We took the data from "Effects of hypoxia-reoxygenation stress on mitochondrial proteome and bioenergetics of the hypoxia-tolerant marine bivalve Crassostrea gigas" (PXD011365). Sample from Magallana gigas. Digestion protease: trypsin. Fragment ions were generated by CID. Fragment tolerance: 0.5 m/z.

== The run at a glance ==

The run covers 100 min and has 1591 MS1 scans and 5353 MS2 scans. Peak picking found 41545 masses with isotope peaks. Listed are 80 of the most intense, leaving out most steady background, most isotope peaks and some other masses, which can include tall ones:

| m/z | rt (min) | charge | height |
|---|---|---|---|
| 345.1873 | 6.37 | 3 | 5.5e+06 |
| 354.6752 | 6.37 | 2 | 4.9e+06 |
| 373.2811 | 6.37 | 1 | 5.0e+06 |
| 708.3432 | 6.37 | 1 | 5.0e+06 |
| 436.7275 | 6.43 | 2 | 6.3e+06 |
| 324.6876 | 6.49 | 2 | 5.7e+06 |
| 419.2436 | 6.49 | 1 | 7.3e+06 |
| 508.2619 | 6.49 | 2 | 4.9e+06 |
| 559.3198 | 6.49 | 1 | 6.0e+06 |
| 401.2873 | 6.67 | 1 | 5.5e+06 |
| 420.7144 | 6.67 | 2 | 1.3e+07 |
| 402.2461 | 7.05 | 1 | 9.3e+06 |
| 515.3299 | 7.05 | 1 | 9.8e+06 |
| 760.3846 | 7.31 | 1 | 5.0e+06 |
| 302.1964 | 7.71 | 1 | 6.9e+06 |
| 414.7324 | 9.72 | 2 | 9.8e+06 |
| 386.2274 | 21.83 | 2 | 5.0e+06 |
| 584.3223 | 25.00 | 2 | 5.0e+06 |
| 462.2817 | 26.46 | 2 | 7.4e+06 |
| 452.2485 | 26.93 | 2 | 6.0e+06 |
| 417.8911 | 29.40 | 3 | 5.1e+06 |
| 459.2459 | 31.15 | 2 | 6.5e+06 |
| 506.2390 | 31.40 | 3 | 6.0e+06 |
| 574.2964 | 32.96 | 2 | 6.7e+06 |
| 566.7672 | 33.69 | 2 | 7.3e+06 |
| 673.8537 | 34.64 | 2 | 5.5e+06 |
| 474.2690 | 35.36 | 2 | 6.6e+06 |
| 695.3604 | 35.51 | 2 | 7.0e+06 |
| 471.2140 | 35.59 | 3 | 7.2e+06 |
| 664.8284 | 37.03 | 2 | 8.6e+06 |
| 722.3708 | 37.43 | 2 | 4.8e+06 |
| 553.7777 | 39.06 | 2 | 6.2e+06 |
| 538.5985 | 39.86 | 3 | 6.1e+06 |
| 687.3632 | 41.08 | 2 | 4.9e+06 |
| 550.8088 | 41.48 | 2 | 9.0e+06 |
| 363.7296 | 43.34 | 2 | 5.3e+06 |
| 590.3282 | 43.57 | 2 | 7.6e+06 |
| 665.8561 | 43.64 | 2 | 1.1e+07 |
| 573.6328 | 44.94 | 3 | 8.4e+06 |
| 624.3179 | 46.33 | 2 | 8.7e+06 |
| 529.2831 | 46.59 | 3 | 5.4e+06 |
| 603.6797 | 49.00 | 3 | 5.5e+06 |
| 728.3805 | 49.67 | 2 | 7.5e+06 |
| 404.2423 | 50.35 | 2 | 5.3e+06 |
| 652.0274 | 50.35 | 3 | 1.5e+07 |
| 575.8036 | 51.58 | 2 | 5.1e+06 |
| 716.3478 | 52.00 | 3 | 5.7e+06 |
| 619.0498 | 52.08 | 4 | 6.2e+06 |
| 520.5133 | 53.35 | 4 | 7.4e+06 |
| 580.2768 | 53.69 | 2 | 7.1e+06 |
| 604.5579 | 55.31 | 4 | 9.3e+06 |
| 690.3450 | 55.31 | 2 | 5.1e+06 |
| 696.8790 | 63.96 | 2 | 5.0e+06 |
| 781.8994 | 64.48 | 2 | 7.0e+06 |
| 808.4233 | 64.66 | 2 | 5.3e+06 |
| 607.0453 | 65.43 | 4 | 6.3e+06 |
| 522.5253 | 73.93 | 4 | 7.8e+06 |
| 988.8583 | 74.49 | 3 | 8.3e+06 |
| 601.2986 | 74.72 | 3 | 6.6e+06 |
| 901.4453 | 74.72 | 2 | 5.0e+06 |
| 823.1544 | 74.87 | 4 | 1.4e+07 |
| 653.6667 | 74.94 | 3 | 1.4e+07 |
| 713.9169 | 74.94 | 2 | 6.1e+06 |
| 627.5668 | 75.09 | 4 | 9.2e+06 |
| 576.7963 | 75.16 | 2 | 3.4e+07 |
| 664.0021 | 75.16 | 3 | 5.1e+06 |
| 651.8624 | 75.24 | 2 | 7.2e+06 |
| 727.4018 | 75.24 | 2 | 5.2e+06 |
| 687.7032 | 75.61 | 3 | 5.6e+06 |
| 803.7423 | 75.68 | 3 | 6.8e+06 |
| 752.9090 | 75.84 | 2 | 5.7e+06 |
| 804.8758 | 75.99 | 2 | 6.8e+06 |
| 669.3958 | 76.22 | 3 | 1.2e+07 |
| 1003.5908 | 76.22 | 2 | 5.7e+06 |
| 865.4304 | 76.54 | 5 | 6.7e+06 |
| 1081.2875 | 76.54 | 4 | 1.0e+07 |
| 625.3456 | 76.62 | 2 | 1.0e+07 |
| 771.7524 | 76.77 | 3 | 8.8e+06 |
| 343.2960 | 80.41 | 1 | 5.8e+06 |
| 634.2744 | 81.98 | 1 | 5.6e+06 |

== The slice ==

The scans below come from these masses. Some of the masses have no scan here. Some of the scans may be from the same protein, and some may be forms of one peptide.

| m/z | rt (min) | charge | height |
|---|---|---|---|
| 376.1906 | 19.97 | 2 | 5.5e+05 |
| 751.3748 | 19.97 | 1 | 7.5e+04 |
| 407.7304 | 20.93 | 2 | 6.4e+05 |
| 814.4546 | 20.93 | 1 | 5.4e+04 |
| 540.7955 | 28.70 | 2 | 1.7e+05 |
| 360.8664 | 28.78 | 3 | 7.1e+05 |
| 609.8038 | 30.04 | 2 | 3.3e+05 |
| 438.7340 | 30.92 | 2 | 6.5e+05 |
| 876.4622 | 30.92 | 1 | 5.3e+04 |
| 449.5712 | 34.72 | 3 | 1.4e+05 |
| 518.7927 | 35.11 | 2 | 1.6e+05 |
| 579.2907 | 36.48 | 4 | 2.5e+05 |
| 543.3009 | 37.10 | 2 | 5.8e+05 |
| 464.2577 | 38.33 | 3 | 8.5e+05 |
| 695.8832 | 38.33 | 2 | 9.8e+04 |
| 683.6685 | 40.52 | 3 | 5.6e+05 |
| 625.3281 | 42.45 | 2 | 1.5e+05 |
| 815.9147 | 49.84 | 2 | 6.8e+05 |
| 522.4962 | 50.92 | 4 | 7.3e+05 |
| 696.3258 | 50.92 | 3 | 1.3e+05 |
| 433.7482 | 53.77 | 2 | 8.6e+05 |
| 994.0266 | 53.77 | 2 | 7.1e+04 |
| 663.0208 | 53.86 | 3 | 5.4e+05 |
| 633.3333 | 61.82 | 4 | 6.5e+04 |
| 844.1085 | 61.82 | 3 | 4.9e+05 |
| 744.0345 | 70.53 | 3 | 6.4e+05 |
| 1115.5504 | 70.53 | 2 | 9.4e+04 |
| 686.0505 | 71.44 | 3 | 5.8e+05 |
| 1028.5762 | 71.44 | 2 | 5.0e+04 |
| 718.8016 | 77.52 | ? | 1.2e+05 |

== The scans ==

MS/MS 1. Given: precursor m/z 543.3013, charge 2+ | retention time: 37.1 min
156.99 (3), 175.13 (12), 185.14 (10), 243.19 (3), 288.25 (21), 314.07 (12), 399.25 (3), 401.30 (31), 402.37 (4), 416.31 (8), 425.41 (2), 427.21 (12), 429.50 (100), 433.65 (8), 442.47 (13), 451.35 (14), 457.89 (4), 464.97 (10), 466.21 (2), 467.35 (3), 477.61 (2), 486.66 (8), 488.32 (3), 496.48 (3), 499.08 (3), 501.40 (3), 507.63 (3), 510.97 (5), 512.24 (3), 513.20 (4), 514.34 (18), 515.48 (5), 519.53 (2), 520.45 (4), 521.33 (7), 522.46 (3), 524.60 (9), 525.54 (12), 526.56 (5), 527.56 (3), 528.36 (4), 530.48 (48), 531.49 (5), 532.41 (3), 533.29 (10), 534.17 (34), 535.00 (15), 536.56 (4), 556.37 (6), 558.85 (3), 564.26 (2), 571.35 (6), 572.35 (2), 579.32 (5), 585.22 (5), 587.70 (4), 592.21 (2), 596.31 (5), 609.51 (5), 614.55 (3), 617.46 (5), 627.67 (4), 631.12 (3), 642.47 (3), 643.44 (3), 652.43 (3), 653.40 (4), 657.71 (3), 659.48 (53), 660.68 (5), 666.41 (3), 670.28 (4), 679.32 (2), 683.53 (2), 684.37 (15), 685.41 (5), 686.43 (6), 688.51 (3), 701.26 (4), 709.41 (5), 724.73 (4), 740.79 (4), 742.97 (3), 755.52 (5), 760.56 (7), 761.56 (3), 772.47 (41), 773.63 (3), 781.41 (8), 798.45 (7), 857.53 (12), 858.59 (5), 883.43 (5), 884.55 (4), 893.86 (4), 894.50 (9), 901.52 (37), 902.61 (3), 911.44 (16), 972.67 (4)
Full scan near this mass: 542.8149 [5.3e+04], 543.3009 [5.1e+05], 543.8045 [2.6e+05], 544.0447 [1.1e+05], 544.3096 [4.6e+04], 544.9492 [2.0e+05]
Ion assignments:
m/z 175.13: y1
m/z 288.25: y2
m/z 416.31: y3
m/z 530.48: y4
m/z 659.48: y5
m/z 772.47: y6
m/z 901.52: y7
m/z 451.35: y7²⁺
m/z 185.14: b2
m/z 314.07: b3
m/z 427.21: b4
m/z 556.37: b5
m/z 670.28: b6
m/z 798.45: b7
m/z 911.44: b8
m/z 442.47: y7-H2O²⁺
m/z 652.43: b6-H2O
m/z 653.40: b6-NH3
m/z 781.41: b7-NH3
m/z 894.50: b8-NH3
m/z 534.17: parent-H2O²⁺
m/z 531.49: y4 isotope
m/z 773.63: y6 isotope
m/z 902.61: y7 isotope
Potential peptides:
#1 LAELENQIR, confident
From: Myosin heavy chain, non-muscle (CGI_10008717, K1QXX7, Magallana gigas)

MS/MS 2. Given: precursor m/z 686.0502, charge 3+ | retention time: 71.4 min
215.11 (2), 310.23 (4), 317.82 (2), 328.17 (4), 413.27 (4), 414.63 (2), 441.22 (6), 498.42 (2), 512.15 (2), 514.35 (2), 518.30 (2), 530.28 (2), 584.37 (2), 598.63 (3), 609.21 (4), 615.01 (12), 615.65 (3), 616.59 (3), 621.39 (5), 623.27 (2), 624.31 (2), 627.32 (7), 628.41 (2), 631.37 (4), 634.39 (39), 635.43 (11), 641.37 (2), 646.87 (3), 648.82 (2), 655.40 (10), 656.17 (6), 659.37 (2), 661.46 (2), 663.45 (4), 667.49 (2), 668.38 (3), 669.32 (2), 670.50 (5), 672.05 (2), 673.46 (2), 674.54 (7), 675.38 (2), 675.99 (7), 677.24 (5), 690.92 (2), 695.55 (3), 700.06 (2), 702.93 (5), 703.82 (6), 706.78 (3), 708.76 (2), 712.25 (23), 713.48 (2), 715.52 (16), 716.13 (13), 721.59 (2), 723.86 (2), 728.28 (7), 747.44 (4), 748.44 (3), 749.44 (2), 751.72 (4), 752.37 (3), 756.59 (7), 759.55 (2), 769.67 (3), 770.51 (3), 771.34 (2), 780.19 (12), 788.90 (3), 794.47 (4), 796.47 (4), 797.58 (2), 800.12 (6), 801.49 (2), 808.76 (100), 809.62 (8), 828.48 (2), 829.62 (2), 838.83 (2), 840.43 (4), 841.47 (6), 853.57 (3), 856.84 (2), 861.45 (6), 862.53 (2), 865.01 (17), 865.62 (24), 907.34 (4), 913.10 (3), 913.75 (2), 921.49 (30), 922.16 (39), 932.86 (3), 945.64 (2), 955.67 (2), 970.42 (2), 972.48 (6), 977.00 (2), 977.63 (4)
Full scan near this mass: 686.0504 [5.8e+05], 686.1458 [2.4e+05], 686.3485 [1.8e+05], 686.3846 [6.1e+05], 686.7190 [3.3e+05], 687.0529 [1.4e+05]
Ion assignments:
m/z 634.39: y6
m/z 747.44: y7
m/z 861.45: y8
m/z 715.52: y13²⁺
m/z 808.76: y15²⁺
m/z 865.01: y16²⁺
m/z 921.49: y17²⁺
m/z 615.01: y17³⁺
m/z 215.11: b2
m/z 328.17: b3
m/z 441.22: b4
m/z 627.32: b6
m/z 655.40: b12²⁺
m/z 712.25: b13²⁺
m/z 780.19: y14²⁺ or b15-H2O²⁺
m/z 628.41: b6 isotope
m/z 635.43: y6 isotope
Potential peptides:
#1 ITLLGEPTEKLNIPGFGEK, confident
From: G8 domain-containing protein (A0A8W8NM56, Magallana gigas)

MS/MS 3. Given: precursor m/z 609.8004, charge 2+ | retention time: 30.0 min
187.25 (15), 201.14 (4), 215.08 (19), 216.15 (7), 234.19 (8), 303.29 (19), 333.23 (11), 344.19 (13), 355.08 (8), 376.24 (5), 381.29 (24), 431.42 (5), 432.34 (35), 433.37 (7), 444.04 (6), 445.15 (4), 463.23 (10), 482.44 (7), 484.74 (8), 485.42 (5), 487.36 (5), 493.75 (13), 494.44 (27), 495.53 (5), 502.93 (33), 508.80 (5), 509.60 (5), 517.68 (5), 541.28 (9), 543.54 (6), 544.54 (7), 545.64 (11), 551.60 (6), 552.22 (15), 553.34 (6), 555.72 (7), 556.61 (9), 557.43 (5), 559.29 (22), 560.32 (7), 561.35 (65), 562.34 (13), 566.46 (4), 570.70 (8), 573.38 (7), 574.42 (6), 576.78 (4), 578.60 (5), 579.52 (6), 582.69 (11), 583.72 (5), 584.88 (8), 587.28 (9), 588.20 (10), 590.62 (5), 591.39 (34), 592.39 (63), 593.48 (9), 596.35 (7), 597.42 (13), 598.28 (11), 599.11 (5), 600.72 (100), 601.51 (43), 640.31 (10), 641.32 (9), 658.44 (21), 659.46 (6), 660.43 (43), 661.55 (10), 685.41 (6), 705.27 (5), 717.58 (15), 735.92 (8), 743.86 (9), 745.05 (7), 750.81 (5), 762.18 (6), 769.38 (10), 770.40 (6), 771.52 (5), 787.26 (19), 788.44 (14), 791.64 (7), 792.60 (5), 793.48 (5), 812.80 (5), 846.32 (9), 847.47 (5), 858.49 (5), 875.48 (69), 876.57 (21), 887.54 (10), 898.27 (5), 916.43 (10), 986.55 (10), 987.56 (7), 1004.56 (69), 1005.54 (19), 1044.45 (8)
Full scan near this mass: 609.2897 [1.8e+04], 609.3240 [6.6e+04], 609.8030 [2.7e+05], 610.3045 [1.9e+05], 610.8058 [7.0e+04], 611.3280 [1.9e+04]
Ion assignments:
m/z 303.29: y2
m/z 432.34: y3
m/z 561.35: y4
m/z 660.43: y5
m/z 788.44: y6
m/z 875.48: y7
m/z 1004.56: y8
m/z 502.93: y8²⁺
m/z 215.08: b2
m/z 344.19: b3
m/z 431.42: b4
m/z 559.29: b5
m/z 658.44: b6
m/z 916.43: b8
m/z 858.49: y7-NH3
m/z 986.55: y8-H2O
m/z 541.28: b5-H2O
m/z 640.31: b6-H2O
m/z 769.38: b7-H2O
m/z 187.25: a2
m/z 600.72: parent-H2O²⁺
m/z 433.37: y3 isotope
m/z 560.32: b5 isotope
m/z 562.34: y4 isotope
m/z 659.46: b6 isotope
m/z 661.55: y5 isotope
m/z 876.57: y7 isotope
m/z 1005.54: y8 isotope
Potential peptides:
#1 TLESQVEEQR, confident
From: Myosin heavy chain, non-muscle (CGI_10008717, K1QXX7, Magallana gigas)

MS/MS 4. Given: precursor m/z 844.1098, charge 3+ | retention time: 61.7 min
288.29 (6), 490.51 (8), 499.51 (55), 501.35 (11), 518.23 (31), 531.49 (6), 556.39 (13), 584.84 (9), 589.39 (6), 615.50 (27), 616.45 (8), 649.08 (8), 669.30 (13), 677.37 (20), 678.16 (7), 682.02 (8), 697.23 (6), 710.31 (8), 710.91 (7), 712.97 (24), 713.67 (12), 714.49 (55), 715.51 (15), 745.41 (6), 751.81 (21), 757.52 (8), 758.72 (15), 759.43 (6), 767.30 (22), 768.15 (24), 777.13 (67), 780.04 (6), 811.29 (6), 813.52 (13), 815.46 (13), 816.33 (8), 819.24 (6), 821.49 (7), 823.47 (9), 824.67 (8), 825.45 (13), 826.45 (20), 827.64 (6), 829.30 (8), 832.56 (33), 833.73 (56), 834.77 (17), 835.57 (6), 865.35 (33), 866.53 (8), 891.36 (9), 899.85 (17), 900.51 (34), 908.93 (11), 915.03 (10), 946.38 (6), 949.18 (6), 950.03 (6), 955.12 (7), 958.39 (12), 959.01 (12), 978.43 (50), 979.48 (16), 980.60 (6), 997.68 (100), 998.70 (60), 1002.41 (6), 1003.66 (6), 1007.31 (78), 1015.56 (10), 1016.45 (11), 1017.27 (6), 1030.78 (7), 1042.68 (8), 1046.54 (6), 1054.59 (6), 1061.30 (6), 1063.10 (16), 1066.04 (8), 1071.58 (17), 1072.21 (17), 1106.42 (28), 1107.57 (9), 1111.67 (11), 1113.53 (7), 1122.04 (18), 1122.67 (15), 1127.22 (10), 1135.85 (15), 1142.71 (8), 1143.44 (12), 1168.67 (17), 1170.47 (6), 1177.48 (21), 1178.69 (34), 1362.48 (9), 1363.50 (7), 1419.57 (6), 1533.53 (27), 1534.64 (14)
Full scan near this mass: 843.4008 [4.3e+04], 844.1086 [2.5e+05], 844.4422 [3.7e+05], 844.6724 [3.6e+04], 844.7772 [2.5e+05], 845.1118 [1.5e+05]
Ion assignments:
m/z 288.29: y2
m/z 501.35: y4
m/z 714.49: y6
m/z 813.52: y7
m/z 900.51: y8
m/z 997.68: y9
m/z 499.51: y9²⁺
m/z 1111.67: y10
m/z 556.39: y10²⁺
m/z 1168.67: y11
m/z 584.84: y11²⁺
m/z 649.08: y12²⁺
m/z 677.37: y13²⁺
m/z 712.97: y14²⁺
m/z 777.13: y15²⁺
m/z 833.73: y16²⁺
m/z 915.03: y17²⁺
m/z 1007.31: y19²⁺
m/z 1071.58: y20²⁺
m/z 1135.85: y21²⁺
m/z 518.23: b4
m/z 865.35: b7
m/z 978.43: b8
m/z 1106.42: b9
m/z 1177.48: b10
m/z 1362.48: b12
m/z 682.02: b12²⁺
m/z 1419.57: b13
m/z 710.31: b13²⁺
m/z 1533.53: b14
m/z 767.30: b14²⁺
m/z 908.93: b17²⁺
m/z 1015.56: b19²⁺
m/z 1122.04: b21²⁺
m/z 1178.69: b22²⁺
m/z 615.50: y5 or b5
m/z 958.39: y18²⁺ or b18²⁺
m/z 715.51: y6 isotope
m/z 866.53: b7 isotope
m/z 979.48: b8 isotope
m/z 998.70: y9 isotope
m/z 1107.57: b9 isotope
m/z 1363.50: b12 isotope
m/z 1534.64: b14 isotope
Potential peptides:
#1 FIQEPSYIQAGQGNPSVVNNVLR, confident
From: G8 domain-containing protein (A0A8W8NM56, Magallana gigas)

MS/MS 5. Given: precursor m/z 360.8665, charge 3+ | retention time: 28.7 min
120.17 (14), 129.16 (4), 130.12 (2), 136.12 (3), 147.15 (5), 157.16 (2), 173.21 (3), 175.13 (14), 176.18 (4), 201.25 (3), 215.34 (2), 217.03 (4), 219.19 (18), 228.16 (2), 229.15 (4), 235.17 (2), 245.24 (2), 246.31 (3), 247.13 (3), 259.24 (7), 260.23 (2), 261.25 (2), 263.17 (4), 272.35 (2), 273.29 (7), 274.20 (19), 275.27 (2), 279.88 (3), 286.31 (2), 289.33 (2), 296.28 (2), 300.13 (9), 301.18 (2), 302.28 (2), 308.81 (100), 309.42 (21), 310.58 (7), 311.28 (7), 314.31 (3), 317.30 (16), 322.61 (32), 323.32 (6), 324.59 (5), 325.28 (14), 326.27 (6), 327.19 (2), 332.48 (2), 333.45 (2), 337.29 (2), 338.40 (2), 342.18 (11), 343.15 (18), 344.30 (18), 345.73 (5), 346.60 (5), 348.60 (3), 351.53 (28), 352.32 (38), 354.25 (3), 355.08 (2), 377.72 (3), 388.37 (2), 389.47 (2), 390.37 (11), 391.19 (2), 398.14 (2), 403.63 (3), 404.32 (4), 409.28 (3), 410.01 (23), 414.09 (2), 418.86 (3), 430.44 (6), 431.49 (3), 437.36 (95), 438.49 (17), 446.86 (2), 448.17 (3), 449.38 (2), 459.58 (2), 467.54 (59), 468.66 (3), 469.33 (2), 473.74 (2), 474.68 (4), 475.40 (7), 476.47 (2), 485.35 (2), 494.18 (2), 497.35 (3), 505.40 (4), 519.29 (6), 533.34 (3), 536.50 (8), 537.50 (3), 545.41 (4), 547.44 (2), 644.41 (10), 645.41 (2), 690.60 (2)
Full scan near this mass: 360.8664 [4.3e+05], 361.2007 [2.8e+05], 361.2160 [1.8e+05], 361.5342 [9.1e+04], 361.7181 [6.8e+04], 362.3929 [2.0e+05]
Ion assignments:
m/z 175.13: y1
m/z 274.20: y2
m/z 437.36: y3
m/z 219.19: y3²⁺
m/z 317.30: y5²⁺
m/z 410.01: y7²⁺
m/z 467.54: y8²⁺
m/z 263.17: b2
m/z 545.41: b5
m/z 644.41: b6
m/z 322.61: b6²⁺
m/z 235.17: a2
m/z 120.17: immonium F
m/z 136.12: immonium Y
m/z 438.49: y3 isotope
m/z 645.41: b6 isotope
Potential peptides:
#1 FDKGPVYVR, confident
From: G8 domain-containing protein (A0A8W8NM56, Magallana gigas)

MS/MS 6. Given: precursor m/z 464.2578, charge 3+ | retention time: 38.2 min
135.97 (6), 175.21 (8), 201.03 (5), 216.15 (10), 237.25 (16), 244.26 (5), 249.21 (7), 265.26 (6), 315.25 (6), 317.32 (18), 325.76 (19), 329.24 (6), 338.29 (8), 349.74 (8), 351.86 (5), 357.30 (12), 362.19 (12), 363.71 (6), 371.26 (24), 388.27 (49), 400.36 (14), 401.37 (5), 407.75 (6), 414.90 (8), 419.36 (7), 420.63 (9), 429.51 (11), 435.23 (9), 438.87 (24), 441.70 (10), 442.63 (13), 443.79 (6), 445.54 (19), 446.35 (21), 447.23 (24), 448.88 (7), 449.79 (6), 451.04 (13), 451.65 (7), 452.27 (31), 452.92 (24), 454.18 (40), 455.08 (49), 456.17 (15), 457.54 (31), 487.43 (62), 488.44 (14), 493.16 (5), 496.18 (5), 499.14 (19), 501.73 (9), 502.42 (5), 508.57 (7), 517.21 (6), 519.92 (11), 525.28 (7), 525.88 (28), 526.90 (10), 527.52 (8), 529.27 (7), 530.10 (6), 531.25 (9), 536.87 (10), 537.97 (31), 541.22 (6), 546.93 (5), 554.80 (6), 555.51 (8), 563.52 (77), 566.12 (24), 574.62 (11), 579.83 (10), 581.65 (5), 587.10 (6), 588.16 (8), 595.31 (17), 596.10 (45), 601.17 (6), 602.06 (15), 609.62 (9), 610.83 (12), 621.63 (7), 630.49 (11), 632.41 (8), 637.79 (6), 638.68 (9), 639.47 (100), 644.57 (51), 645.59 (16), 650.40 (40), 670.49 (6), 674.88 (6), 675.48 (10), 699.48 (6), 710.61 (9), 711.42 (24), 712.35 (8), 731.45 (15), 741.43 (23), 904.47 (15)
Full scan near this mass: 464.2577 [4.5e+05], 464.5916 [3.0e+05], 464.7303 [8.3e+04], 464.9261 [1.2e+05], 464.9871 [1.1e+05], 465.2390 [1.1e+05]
Ion assignments:
m/z 317.32: y3
m/z 388.27: y4
m/z 487.43: y5
m/z 650.40: y6
m/z 325.76: y6²⁺
m/z 596.10: y11²⁺
m/z 639.47: y12²⁺
m/z 329.24: b3
m/z 670.49: b6
m/z 741.43: b7
m/z 904.47: b8
m/z 452.92: b8²⁺
m/z 502.42: b9²⁺
m/z 537.97: b10²⁺
m/z 362.19: b7-H2O²⁺
m/z 371.26: b7²⁺ or y4-NH3
m/z 488.44: y5 isotope
Potential peptides:
#1 LSKPEDAYVAIGK, confident
From: G8 domain-containing protein (A0A8W8NM56, Magallana gigas)

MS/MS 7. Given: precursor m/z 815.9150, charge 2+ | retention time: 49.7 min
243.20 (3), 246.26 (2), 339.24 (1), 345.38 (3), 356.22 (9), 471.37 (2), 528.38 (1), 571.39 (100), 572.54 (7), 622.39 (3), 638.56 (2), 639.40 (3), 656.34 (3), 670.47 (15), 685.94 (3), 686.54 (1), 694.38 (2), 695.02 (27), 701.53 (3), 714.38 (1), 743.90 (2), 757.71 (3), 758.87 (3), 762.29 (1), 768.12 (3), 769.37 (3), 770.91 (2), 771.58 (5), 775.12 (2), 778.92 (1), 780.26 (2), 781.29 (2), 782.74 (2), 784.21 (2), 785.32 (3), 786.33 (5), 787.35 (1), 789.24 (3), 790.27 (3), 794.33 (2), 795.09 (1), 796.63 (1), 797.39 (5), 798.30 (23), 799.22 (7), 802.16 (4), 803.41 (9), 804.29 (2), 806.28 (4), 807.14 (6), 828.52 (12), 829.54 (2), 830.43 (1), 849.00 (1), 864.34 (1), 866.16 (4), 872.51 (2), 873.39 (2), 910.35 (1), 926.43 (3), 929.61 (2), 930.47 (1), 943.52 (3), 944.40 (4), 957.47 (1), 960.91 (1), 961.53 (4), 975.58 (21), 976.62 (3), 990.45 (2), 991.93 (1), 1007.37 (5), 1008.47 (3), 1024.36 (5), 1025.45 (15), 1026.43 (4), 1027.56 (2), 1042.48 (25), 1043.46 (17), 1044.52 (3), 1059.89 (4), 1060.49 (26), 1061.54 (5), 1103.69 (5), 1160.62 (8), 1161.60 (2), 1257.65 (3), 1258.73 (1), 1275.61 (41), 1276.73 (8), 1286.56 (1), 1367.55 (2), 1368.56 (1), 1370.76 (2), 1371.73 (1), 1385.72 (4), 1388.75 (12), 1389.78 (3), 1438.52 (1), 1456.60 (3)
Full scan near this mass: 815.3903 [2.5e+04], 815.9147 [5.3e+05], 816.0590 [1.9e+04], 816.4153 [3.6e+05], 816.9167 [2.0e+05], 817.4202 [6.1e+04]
Ion assignments: none made
Potential peptides: unknown

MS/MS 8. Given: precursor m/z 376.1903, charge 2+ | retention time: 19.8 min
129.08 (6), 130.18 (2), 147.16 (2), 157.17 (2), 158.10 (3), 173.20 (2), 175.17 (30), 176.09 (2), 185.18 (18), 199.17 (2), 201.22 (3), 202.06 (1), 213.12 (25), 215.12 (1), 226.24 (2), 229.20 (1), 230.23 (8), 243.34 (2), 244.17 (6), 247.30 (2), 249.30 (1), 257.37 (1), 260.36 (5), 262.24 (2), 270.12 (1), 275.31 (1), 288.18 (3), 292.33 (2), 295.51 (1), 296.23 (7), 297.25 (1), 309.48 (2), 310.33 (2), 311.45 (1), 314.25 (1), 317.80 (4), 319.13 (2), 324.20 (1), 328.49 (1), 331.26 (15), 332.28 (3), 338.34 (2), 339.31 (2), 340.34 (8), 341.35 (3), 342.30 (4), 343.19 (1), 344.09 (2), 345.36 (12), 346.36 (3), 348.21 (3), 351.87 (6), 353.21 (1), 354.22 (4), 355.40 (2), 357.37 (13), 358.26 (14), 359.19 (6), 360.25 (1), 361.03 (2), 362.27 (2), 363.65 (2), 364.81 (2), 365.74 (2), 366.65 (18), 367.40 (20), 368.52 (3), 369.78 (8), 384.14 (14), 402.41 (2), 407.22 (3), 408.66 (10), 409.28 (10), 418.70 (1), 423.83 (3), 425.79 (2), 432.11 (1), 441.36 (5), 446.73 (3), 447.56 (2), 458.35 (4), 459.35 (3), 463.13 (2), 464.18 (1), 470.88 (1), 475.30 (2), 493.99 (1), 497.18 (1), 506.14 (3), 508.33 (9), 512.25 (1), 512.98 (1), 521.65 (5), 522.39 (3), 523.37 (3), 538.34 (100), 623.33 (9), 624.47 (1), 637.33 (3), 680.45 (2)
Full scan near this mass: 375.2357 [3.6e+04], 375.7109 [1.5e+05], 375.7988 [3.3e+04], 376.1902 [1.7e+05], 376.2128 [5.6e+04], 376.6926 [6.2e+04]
Ion assignments:
m/z 175.17: y1
m/z 288.18: y2
m/z 345.36: y3
m/z 508.33: y4
m/z 623.33: y5
m/z 680.45: y6
m/z 129.08: b2
m/z 244.17: b3
m/z 407.22: b4
m/z 158.10: y1-NH3
m/z 367.40: parent-H2O²⁺
m/z 624.47: y5 isotope
Potential peptides:
#1 AGDYGIR, fairly confident
From: G8 domain-containing protein (A0A8W8NM56, Magallana gigas)

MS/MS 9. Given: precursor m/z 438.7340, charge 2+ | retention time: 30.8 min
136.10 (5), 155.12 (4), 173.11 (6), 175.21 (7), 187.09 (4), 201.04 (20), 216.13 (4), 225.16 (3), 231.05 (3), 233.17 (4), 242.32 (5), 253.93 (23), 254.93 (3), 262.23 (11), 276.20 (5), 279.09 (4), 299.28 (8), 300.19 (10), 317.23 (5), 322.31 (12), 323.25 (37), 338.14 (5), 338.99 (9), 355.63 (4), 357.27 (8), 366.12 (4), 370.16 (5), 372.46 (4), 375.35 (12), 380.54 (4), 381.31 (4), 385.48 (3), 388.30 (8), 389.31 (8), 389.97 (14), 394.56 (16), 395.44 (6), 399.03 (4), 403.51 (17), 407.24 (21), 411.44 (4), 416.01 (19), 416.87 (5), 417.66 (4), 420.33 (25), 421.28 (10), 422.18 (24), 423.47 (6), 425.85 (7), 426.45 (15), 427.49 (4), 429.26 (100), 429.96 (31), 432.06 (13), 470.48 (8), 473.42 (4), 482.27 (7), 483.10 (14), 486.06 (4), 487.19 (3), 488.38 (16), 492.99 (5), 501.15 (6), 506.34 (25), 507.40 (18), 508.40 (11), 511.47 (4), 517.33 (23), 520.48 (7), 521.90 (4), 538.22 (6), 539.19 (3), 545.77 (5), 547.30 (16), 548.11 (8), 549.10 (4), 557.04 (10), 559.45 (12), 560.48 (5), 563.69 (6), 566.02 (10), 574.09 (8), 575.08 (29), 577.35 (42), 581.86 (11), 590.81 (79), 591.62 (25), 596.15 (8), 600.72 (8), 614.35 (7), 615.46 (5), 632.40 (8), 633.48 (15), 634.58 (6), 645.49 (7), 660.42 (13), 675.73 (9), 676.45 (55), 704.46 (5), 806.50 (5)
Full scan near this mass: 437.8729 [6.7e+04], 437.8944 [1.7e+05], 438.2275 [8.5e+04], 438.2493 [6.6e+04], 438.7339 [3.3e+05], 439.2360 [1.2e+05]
Ion assignments:
m/z 175.21: y1
m/z 276.20: y2
m/z 407.24: y3
m/z 577.35: y5
m/z 676.45: y6
m/z 403.51: y7²⁺
m/z 201.04: b2
m/z 300.19: b3
m/z 357.27: b4
m/z 389.31: y3-H2O
m/z 173.11: a2
m/z 429.26: parent-H2O²⁺
Potential peptides:
#1 AEVGLMTR, confident
From: G8 domain-containing protein (A0A8W8NM56, Magallana gigas)

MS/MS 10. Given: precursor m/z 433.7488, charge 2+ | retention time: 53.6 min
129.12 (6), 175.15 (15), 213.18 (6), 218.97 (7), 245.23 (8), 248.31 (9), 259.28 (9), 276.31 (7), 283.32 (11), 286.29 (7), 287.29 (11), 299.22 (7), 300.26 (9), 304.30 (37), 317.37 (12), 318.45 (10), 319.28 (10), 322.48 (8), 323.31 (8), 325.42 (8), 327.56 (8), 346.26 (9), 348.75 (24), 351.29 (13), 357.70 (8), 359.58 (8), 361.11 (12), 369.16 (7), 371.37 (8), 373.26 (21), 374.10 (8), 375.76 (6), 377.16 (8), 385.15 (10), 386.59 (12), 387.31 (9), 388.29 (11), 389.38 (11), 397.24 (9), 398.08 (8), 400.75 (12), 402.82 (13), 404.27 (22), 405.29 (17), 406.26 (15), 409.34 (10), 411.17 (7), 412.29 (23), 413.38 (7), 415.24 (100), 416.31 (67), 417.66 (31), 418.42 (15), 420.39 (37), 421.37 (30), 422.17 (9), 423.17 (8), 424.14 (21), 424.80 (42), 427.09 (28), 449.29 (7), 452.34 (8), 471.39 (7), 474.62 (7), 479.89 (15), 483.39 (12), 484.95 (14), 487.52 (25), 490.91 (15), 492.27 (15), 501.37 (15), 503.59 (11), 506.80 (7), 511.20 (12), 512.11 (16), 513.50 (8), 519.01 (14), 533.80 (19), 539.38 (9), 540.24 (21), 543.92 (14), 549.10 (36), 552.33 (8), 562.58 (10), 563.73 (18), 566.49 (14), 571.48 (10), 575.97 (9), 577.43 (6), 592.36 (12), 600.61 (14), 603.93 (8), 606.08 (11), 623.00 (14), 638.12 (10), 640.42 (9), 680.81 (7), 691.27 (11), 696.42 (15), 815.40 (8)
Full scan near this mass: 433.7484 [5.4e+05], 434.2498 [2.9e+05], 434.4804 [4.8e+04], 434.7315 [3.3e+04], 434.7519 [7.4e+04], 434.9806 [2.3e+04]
Ion assignments: none made
Potential peptides: no peptide assigned

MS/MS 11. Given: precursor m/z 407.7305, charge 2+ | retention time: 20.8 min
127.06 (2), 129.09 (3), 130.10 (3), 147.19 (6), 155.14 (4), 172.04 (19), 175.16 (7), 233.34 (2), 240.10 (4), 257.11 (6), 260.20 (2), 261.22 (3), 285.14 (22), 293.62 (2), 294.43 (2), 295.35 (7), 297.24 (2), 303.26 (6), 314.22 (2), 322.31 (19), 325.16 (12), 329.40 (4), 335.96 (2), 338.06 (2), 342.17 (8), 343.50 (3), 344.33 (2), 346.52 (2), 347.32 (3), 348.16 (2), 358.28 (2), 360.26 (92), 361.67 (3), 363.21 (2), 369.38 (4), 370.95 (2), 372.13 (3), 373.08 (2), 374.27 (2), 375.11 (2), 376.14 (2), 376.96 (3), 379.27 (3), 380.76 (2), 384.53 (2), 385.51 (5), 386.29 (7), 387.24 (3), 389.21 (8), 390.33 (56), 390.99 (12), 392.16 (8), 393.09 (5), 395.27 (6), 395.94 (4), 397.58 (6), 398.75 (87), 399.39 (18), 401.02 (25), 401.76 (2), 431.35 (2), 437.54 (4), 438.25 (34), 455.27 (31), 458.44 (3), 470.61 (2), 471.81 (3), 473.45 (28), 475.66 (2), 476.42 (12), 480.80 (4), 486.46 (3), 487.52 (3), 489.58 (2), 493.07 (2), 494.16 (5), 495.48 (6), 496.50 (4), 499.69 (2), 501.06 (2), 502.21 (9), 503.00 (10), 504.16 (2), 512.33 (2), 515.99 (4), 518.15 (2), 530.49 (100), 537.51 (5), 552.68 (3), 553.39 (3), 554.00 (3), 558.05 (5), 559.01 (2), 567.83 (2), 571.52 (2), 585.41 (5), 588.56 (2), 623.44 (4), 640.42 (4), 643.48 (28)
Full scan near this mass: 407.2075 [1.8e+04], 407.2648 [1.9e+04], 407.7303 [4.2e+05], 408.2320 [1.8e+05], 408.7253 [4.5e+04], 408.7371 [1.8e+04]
Ion assignments:
m/z 175.16: y1
m/z 303.26: y2
m/z 360.26: y3
m/z 473.45: y4
m/z 530.49: y5
m/z 643.48: y6
m/z 322.31: y6²⁺
m/z 172.04: b2
m/z 285.14: b3
m/z 342.17: b4
m/z 455.27: b5
m/z 640.42: b7
m/z 155.14: b2-NH3
m/z 325.16: b4-NH3
m/z 438.25: b5-NH3
m/z 398.75: parent-H2O²⁺
Potential peptides:
#1 GNLGLGQR, confident
From: G8 domain-containing protein (A0A8W8NM56, Magallana gigas)

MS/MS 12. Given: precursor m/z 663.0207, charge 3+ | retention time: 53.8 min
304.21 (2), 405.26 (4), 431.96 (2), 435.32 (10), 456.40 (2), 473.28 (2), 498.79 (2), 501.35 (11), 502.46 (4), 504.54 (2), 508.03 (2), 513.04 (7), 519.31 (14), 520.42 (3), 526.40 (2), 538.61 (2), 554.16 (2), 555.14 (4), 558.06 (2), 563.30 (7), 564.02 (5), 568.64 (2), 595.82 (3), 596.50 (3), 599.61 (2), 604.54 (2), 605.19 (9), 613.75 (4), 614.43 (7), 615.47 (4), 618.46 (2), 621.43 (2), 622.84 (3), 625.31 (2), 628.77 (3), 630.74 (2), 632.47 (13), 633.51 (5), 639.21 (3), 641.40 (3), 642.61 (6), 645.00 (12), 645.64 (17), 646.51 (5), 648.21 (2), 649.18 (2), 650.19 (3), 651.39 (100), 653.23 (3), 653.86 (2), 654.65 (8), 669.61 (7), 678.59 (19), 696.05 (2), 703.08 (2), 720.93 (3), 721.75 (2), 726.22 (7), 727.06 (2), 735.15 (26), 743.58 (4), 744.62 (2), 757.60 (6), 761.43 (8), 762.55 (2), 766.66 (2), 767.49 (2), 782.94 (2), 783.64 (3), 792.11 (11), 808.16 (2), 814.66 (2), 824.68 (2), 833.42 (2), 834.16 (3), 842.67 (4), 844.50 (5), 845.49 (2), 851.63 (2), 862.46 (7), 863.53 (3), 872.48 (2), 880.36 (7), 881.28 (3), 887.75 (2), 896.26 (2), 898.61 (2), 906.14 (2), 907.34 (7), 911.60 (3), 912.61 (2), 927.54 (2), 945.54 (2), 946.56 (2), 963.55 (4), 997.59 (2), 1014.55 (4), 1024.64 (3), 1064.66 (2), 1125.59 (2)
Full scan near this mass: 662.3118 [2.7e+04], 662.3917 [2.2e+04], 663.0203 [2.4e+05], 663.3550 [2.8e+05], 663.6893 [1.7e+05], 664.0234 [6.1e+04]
Ion assignments:
m/z 304.21: y2
m/z 405.26: y3
m/z 519.31: y4
m/z 632.47: y5
m/z 761.43: y6
m/z 862.46: y7
m/z 963.55: y8
m/z 911.60: b8
m/z 1024.64: b9
m/z 678.59: b12²⁺
m/z 735.15: b13²⁺
m/z 792.11: b14²⁺
m/z 501.35: y4-H2O
m/z 844.50: y7-H2O
m/z 502.46: y4-H2O isotope
m/z 520.42: y4 isotope
m/z 633.51: y5 isotope
m/z 762.55: y6 isotope
m/z 863.53: y7 isotope
m/z 912.61: b8 isotope
Potential peptides:
#1 KALNQVEQLTTELNTER, confident
From: Myosin heavy chain, non-muscle (CGI_10008717, K1QXX7, Magallana gigas)

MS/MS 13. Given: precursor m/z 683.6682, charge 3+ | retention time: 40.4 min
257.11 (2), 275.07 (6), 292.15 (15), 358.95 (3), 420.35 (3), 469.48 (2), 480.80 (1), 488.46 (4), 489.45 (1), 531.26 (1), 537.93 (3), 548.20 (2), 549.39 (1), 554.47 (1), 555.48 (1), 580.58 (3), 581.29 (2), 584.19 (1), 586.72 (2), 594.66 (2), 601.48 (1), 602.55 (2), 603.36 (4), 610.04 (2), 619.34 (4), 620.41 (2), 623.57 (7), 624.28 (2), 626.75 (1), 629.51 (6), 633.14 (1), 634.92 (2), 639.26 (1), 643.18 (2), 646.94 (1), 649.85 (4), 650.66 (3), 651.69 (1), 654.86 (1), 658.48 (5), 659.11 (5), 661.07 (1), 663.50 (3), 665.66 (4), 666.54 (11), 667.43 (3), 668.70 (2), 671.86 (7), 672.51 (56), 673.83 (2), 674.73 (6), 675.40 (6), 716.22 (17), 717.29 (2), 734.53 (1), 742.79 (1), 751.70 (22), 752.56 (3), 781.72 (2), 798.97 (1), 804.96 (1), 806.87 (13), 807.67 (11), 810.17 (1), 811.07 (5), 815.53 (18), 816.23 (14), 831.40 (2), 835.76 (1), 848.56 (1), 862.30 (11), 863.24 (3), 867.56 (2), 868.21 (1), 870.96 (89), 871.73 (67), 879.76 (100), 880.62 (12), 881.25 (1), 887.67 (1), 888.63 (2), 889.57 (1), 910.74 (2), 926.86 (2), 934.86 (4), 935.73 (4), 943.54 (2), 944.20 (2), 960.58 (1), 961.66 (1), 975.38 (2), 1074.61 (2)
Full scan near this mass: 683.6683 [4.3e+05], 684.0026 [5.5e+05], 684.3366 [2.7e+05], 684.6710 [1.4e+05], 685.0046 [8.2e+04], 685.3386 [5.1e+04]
Ion assignments:
m/z 603.36: y5
m/z 831.40: y7
m/z 1074.61: y9
m/z 751.70: y13²⁺
m/z 815.53: y14²⁺
m/z 879.76: y15²⁺
m/z 292.15: b2
m/z 548.20: b4
m/z 619.34: b5
m/z 862.30: b7
m/z 806.87: y14-NH3²⁺ or y14-H2O²⁺
m/z 620.41: b5 isotope
m/z 863.24: b7 isotope
Potential peptides:
#1 YQQQADQLNEDLDNVKK, confident
From: Myosin heavy chain, non-muscle (CGI_10008717, K1QXX7, Magallana gigas)

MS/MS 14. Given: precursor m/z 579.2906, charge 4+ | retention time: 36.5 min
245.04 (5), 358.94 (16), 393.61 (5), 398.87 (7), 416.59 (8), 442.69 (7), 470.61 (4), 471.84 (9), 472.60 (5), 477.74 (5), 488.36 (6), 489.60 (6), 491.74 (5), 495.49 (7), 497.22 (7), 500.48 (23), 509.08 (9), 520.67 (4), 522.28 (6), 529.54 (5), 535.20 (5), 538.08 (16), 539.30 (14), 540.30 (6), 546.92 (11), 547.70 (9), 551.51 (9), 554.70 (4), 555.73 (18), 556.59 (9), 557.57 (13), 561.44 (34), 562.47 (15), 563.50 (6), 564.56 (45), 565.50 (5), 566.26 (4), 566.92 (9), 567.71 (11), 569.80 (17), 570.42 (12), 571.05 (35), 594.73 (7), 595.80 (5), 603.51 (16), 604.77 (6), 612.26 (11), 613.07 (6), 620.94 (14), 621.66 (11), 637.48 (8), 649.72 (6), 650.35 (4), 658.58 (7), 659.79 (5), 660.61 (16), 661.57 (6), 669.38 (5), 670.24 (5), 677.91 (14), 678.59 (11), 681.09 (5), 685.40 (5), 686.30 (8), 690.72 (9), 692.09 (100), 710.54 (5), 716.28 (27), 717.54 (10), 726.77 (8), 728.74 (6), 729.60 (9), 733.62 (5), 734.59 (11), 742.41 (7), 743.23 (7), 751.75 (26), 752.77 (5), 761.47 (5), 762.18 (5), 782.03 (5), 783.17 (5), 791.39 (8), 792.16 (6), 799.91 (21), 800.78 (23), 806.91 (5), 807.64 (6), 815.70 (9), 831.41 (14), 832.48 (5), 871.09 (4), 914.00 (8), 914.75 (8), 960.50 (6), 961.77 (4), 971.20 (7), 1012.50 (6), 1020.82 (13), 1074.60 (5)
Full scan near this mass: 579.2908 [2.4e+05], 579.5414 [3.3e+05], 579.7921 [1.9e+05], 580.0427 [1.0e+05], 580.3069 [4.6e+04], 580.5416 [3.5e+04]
Compared with scan 13, the neutral mass is about 265.15 Da heavier. Shared peaks include scan 13's y5, y7, y9, y13²⁺ and y14²⁺.
Ion assignments:
m/z 488.36: y4
m/z 603.51: y5
m/z 831.41: y7
m/z 960.50: y8
m/z 1074.60: y9
m/z 538.08: y9²⁺
m/z 658.58: y11²⁺
m/z 751.75: y13²⁺
m/z 815.70: y14²⁺
m/z 685.40: b5
m/z 500.48: b8²⁺
m/z 564.56: b9²⁺
m/z 620.94: b10²⁺
m/z 677.91: b11²⁺
m/z 799.91: b13²⁺
m/z 1020.82: b17²⁺
m/z 358.94: y6²⁺ or y9³⁺
m/z 716.28: y12²⁺ or y6
m/z 832.48: y7 isotope
Potential peptides:
#1 HKYQQQADQLNEDLDNVKK, confident
From: Myosin heavy chain, non-muscle (CGI_10008717, K1QXX7, Magallana gigas)

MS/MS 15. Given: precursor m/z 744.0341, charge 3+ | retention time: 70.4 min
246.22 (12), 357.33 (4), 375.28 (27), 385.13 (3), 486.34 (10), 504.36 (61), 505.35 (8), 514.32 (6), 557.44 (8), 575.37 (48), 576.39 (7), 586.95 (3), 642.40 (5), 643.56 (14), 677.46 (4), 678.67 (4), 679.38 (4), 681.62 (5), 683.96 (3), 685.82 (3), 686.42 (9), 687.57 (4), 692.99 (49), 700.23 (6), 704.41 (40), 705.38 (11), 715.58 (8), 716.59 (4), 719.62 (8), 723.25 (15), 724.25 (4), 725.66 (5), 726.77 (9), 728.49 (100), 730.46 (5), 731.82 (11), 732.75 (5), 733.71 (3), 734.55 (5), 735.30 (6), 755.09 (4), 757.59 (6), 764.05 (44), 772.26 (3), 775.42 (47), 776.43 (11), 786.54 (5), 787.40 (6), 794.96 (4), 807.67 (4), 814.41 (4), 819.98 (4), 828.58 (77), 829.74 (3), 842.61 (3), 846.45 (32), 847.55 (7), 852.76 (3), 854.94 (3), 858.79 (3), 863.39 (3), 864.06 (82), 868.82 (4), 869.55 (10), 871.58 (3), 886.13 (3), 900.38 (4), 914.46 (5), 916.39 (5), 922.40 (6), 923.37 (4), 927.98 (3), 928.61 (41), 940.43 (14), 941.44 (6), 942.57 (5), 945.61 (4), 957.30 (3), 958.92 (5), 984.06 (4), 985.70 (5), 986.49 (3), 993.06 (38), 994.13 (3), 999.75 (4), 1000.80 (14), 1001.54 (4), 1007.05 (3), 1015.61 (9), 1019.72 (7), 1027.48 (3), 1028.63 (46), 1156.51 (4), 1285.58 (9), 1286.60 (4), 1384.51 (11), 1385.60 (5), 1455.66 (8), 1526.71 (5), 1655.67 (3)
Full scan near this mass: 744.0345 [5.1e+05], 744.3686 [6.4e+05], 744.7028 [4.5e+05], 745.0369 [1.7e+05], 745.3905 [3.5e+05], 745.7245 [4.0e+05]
Ion assignments:
m/z 246.22: y2
m/z 375.28: y3
m/z 504.36: y4
m/z 575.37: y5
m/z 704.41: y6
m/z 775.42: y7
m/z 846.45: y8
m/z 945.61: y9
m/z 681.62: y13²⁺
m/z 794.96: y15²⁺
m/z 958.92: y18²⁺
m/z 1015.61: y19²⁺
m/z 642.40: b6
m/z 869.55: b8
m/z 940.43: b9
m/z 1285.58: b12
m/z 643.56: b12²⁺
m/z 692.99: b13²⁺
m/z 728.49: b14²⁺
m/z 764.05: b15²⁺
m/z 828.58: b16²⁺
m/z 864.06: b17²⁺
m/z 928.61: b18²⁺
m/z 993.06: b19²⁺
m/z 1028.63: b20²⁺
m/z 686.42: y6-H2O
m/z 683.96: b13-H2O²⁺
m/z 984.06: b19-H2O²⁺
m/z 486.34: y4-H2O or a5
m/z 505.35: y4 isotope
m/z 576.39: y5 isotope
m/z 687.57: y6-H2O isotope
m/z 705.38: y6 isotope
m/z 776.43: y7 isotope
m/z 847.55: y8 isotope
m/z 941.44: b9 isotope
m/z 1286.60: b12 isotope
Potential peptides:
#1 SILAEQVQASEEVAAEAEEAR, confident
From: Myosin heavy chain, non-muscle (CGI_10008717, K1QXX7, Magallana gigas)

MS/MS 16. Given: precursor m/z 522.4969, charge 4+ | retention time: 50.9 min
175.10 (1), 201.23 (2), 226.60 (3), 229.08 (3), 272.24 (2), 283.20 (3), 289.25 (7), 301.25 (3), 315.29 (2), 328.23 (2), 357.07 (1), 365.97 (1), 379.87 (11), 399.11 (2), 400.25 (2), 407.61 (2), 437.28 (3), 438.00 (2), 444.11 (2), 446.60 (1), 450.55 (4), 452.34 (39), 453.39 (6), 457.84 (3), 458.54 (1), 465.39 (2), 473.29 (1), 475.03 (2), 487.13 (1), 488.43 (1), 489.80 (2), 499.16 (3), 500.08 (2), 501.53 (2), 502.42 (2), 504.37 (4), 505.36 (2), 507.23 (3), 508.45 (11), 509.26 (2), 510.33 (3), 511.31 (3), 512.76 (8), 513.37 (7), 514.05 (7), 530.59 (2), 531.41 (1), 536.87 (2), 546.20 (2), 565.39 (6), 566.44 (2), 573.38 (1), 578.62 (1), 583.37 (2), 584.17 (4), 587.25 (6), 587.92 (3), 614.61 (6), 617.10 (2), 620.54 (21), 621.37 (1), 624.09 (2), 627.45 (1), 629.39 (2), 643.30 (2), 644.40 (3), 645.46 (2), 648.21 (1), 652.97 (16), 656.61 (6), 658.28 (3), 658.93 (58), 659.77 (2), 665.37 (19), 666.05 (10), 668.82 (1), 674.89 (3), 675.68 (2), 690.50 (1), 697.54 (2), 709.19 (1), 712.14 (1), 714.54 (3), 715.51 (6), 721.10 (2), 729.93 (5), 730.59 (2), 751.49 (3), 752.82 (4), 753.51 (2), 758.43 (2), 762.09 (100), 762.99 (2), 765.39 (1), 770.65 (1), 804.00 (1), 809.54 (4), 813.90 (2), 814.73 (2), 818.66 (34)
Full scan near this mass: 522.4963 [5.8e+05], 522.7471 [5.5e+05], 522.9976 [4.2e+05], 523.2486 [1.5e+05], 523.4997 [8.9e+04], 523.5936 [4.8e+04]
Ion assignments:
m/z 289.25: y2
m/z 452.34: y3
m/z 565.39: y4
m/z 751.49: y6
m/z 665.37: y10²⁺
m/z 729.93: y11²⁺
m/z 620.54: y14³⁺
m/z 658.93: y15³⁺
m/z 229.08: b2
m/z 758.43: b6
m/z 379.87: b6²⁺
m/z 762.09: b12²⁺
m/z 508.45: b12³⁺
m/z 818.66: b13²⁺
m/z 453.39: y3 isotope
m/z 566.44: y4 isotope
Potential peptides:
#1 LDRPFEYDHYGEIYNR, confident
From: G8 domain-containing protein (A0A8W8NM56, Magallana gigas)

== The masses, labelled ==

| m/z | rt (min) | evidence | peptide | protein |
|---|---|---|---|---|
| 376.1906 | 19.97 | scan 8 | AGDYGIR | G8 domain-containing protein (A0A8W8NM56) |
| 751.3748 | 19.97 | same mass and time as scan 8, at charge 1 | AGDYGIR | G8 domain-containing protein (A0A8W8NM56) |
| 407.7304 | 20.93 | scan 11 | GNLGLGQR | G8 domain-containing protein (A0A8W8NM56) |
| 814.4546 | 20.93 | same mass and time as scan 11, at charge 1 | GNLGLGQR | G8 domain-containing protein (A0A8W8NM56) |
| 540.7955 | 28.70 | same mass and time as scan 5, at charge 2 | FDKGPVYVR | G8 domain-containing protein (A0A8W8NM56) |
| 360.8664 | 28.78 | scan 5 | FDKGPVYVR | G8 domain-containing protein (A0A8W8NM56) |
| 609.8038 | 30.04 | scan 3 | TLESQVEEQR | Myosin heavy chain, non-muscle (K1QXX7) |
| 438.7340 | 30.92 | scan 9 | AEVGLMTR | G8 domain-containing protein (A0A8W8NM56) |
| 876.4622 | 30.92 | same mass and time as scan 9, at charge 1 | AEVGLMTR | G8 domain-containing protein (A0A8W8NM56) |
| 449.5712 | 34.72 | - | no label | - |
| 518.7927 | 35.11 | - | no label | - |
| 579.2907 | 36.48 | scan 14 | HKYQQQADQLNEDLDNVKK | Myosin heavy chain, non-muscle (K1QXX7) |
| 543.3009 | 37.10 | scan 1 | LAELENQIR | Myosin heavy chain, non-muscle (K1QXX7) |
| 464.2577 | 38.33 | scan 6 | LSKPEDAYVAIGK | G8 domain-containing protein (A0A8W8NM56) |
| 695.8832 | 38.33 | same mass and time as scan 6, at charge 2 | LSKPEDAYVAIGK | G8 domain-containing protein (A0A8W8NM56) |
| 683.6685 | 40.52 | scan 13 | YQQQADQLNEDLDNVKK | Myosin heavy chain, non-muscle (K1QXX7) |
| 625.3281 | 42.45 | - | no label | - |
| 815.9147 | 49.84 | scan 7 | no label | - |
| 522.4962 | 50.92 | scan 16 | LDRPFEYDHYGEIYNR | G8 domain-containing protein (A0A8W8NM56) |
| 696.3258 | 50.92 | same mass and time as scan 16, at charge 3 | LDRPFEYDHYGEIYNR | G8 domain-containing protein (A0A8W8NM56) |
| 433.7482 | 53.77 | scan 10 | no label | - |
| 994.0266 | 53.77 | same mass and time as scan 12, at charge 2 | KALNQVEQLTTELNTER | Myosin heavy chain, non-muscle (K1QXX7) |
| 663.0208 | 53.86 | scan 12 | KALNQVEQLTTELNTER | Myosin heavy chain, non-muscle (K1QXX7) |
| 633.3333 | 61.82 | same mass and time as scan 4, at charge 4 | FIQEPSYIQAGQGNPSVVNNVLR | G8 domain-containing protein (A0A8W8NM56) |
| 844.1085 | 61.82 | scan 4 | FIQEPSYIQAGQGNPSVVNNVLR | G8 domain-containing protein (A0A8W8NM56) |
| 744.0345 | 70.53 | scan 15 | SILAEQVQASEEVAAEAEEAR | Myosin heavy chain, non-muscle (K1QXX7) |
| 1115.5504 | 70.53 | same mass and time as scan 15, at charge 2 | SILAEQVQASEEVAAEAEEAR | Myosin heavy chain, non-muscle (K1QXX7) |
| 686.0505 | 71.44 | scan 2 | ITLLGEPTEKLNIPGFGEK | G8 domain-containing protein (A0A8W8NM56) |
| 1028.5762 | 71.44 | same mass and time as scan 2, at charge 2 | ITLLGEPTEKLNIPGFGEK | G8 domain-containing protein (A0A8W8NM56) |
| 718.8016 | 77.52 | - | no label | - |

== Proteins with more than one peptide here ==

- Scans 1, 3, 12, 13, 14 and 15: 6 peptides of Myosin heavy chain, non-muscle (CGI_10008717, K1QXX7, Magallana gigas). These scans cover residues 654-674, 963-981, 1300-1309, 1525-1541 and 1565-1573 of its 1727 residues.
- Scans 2, 4, 5, 6, 8, 9, 11 and 16: 8 peptides of G8 domain-containing protein (A0A8W8NM56, Magallana gigas). These scans cover residues 74-80, 107-125, 269-281, 393-408, 413-420, 538-545, 755-763 and 1037-1059 of its 1079 residues.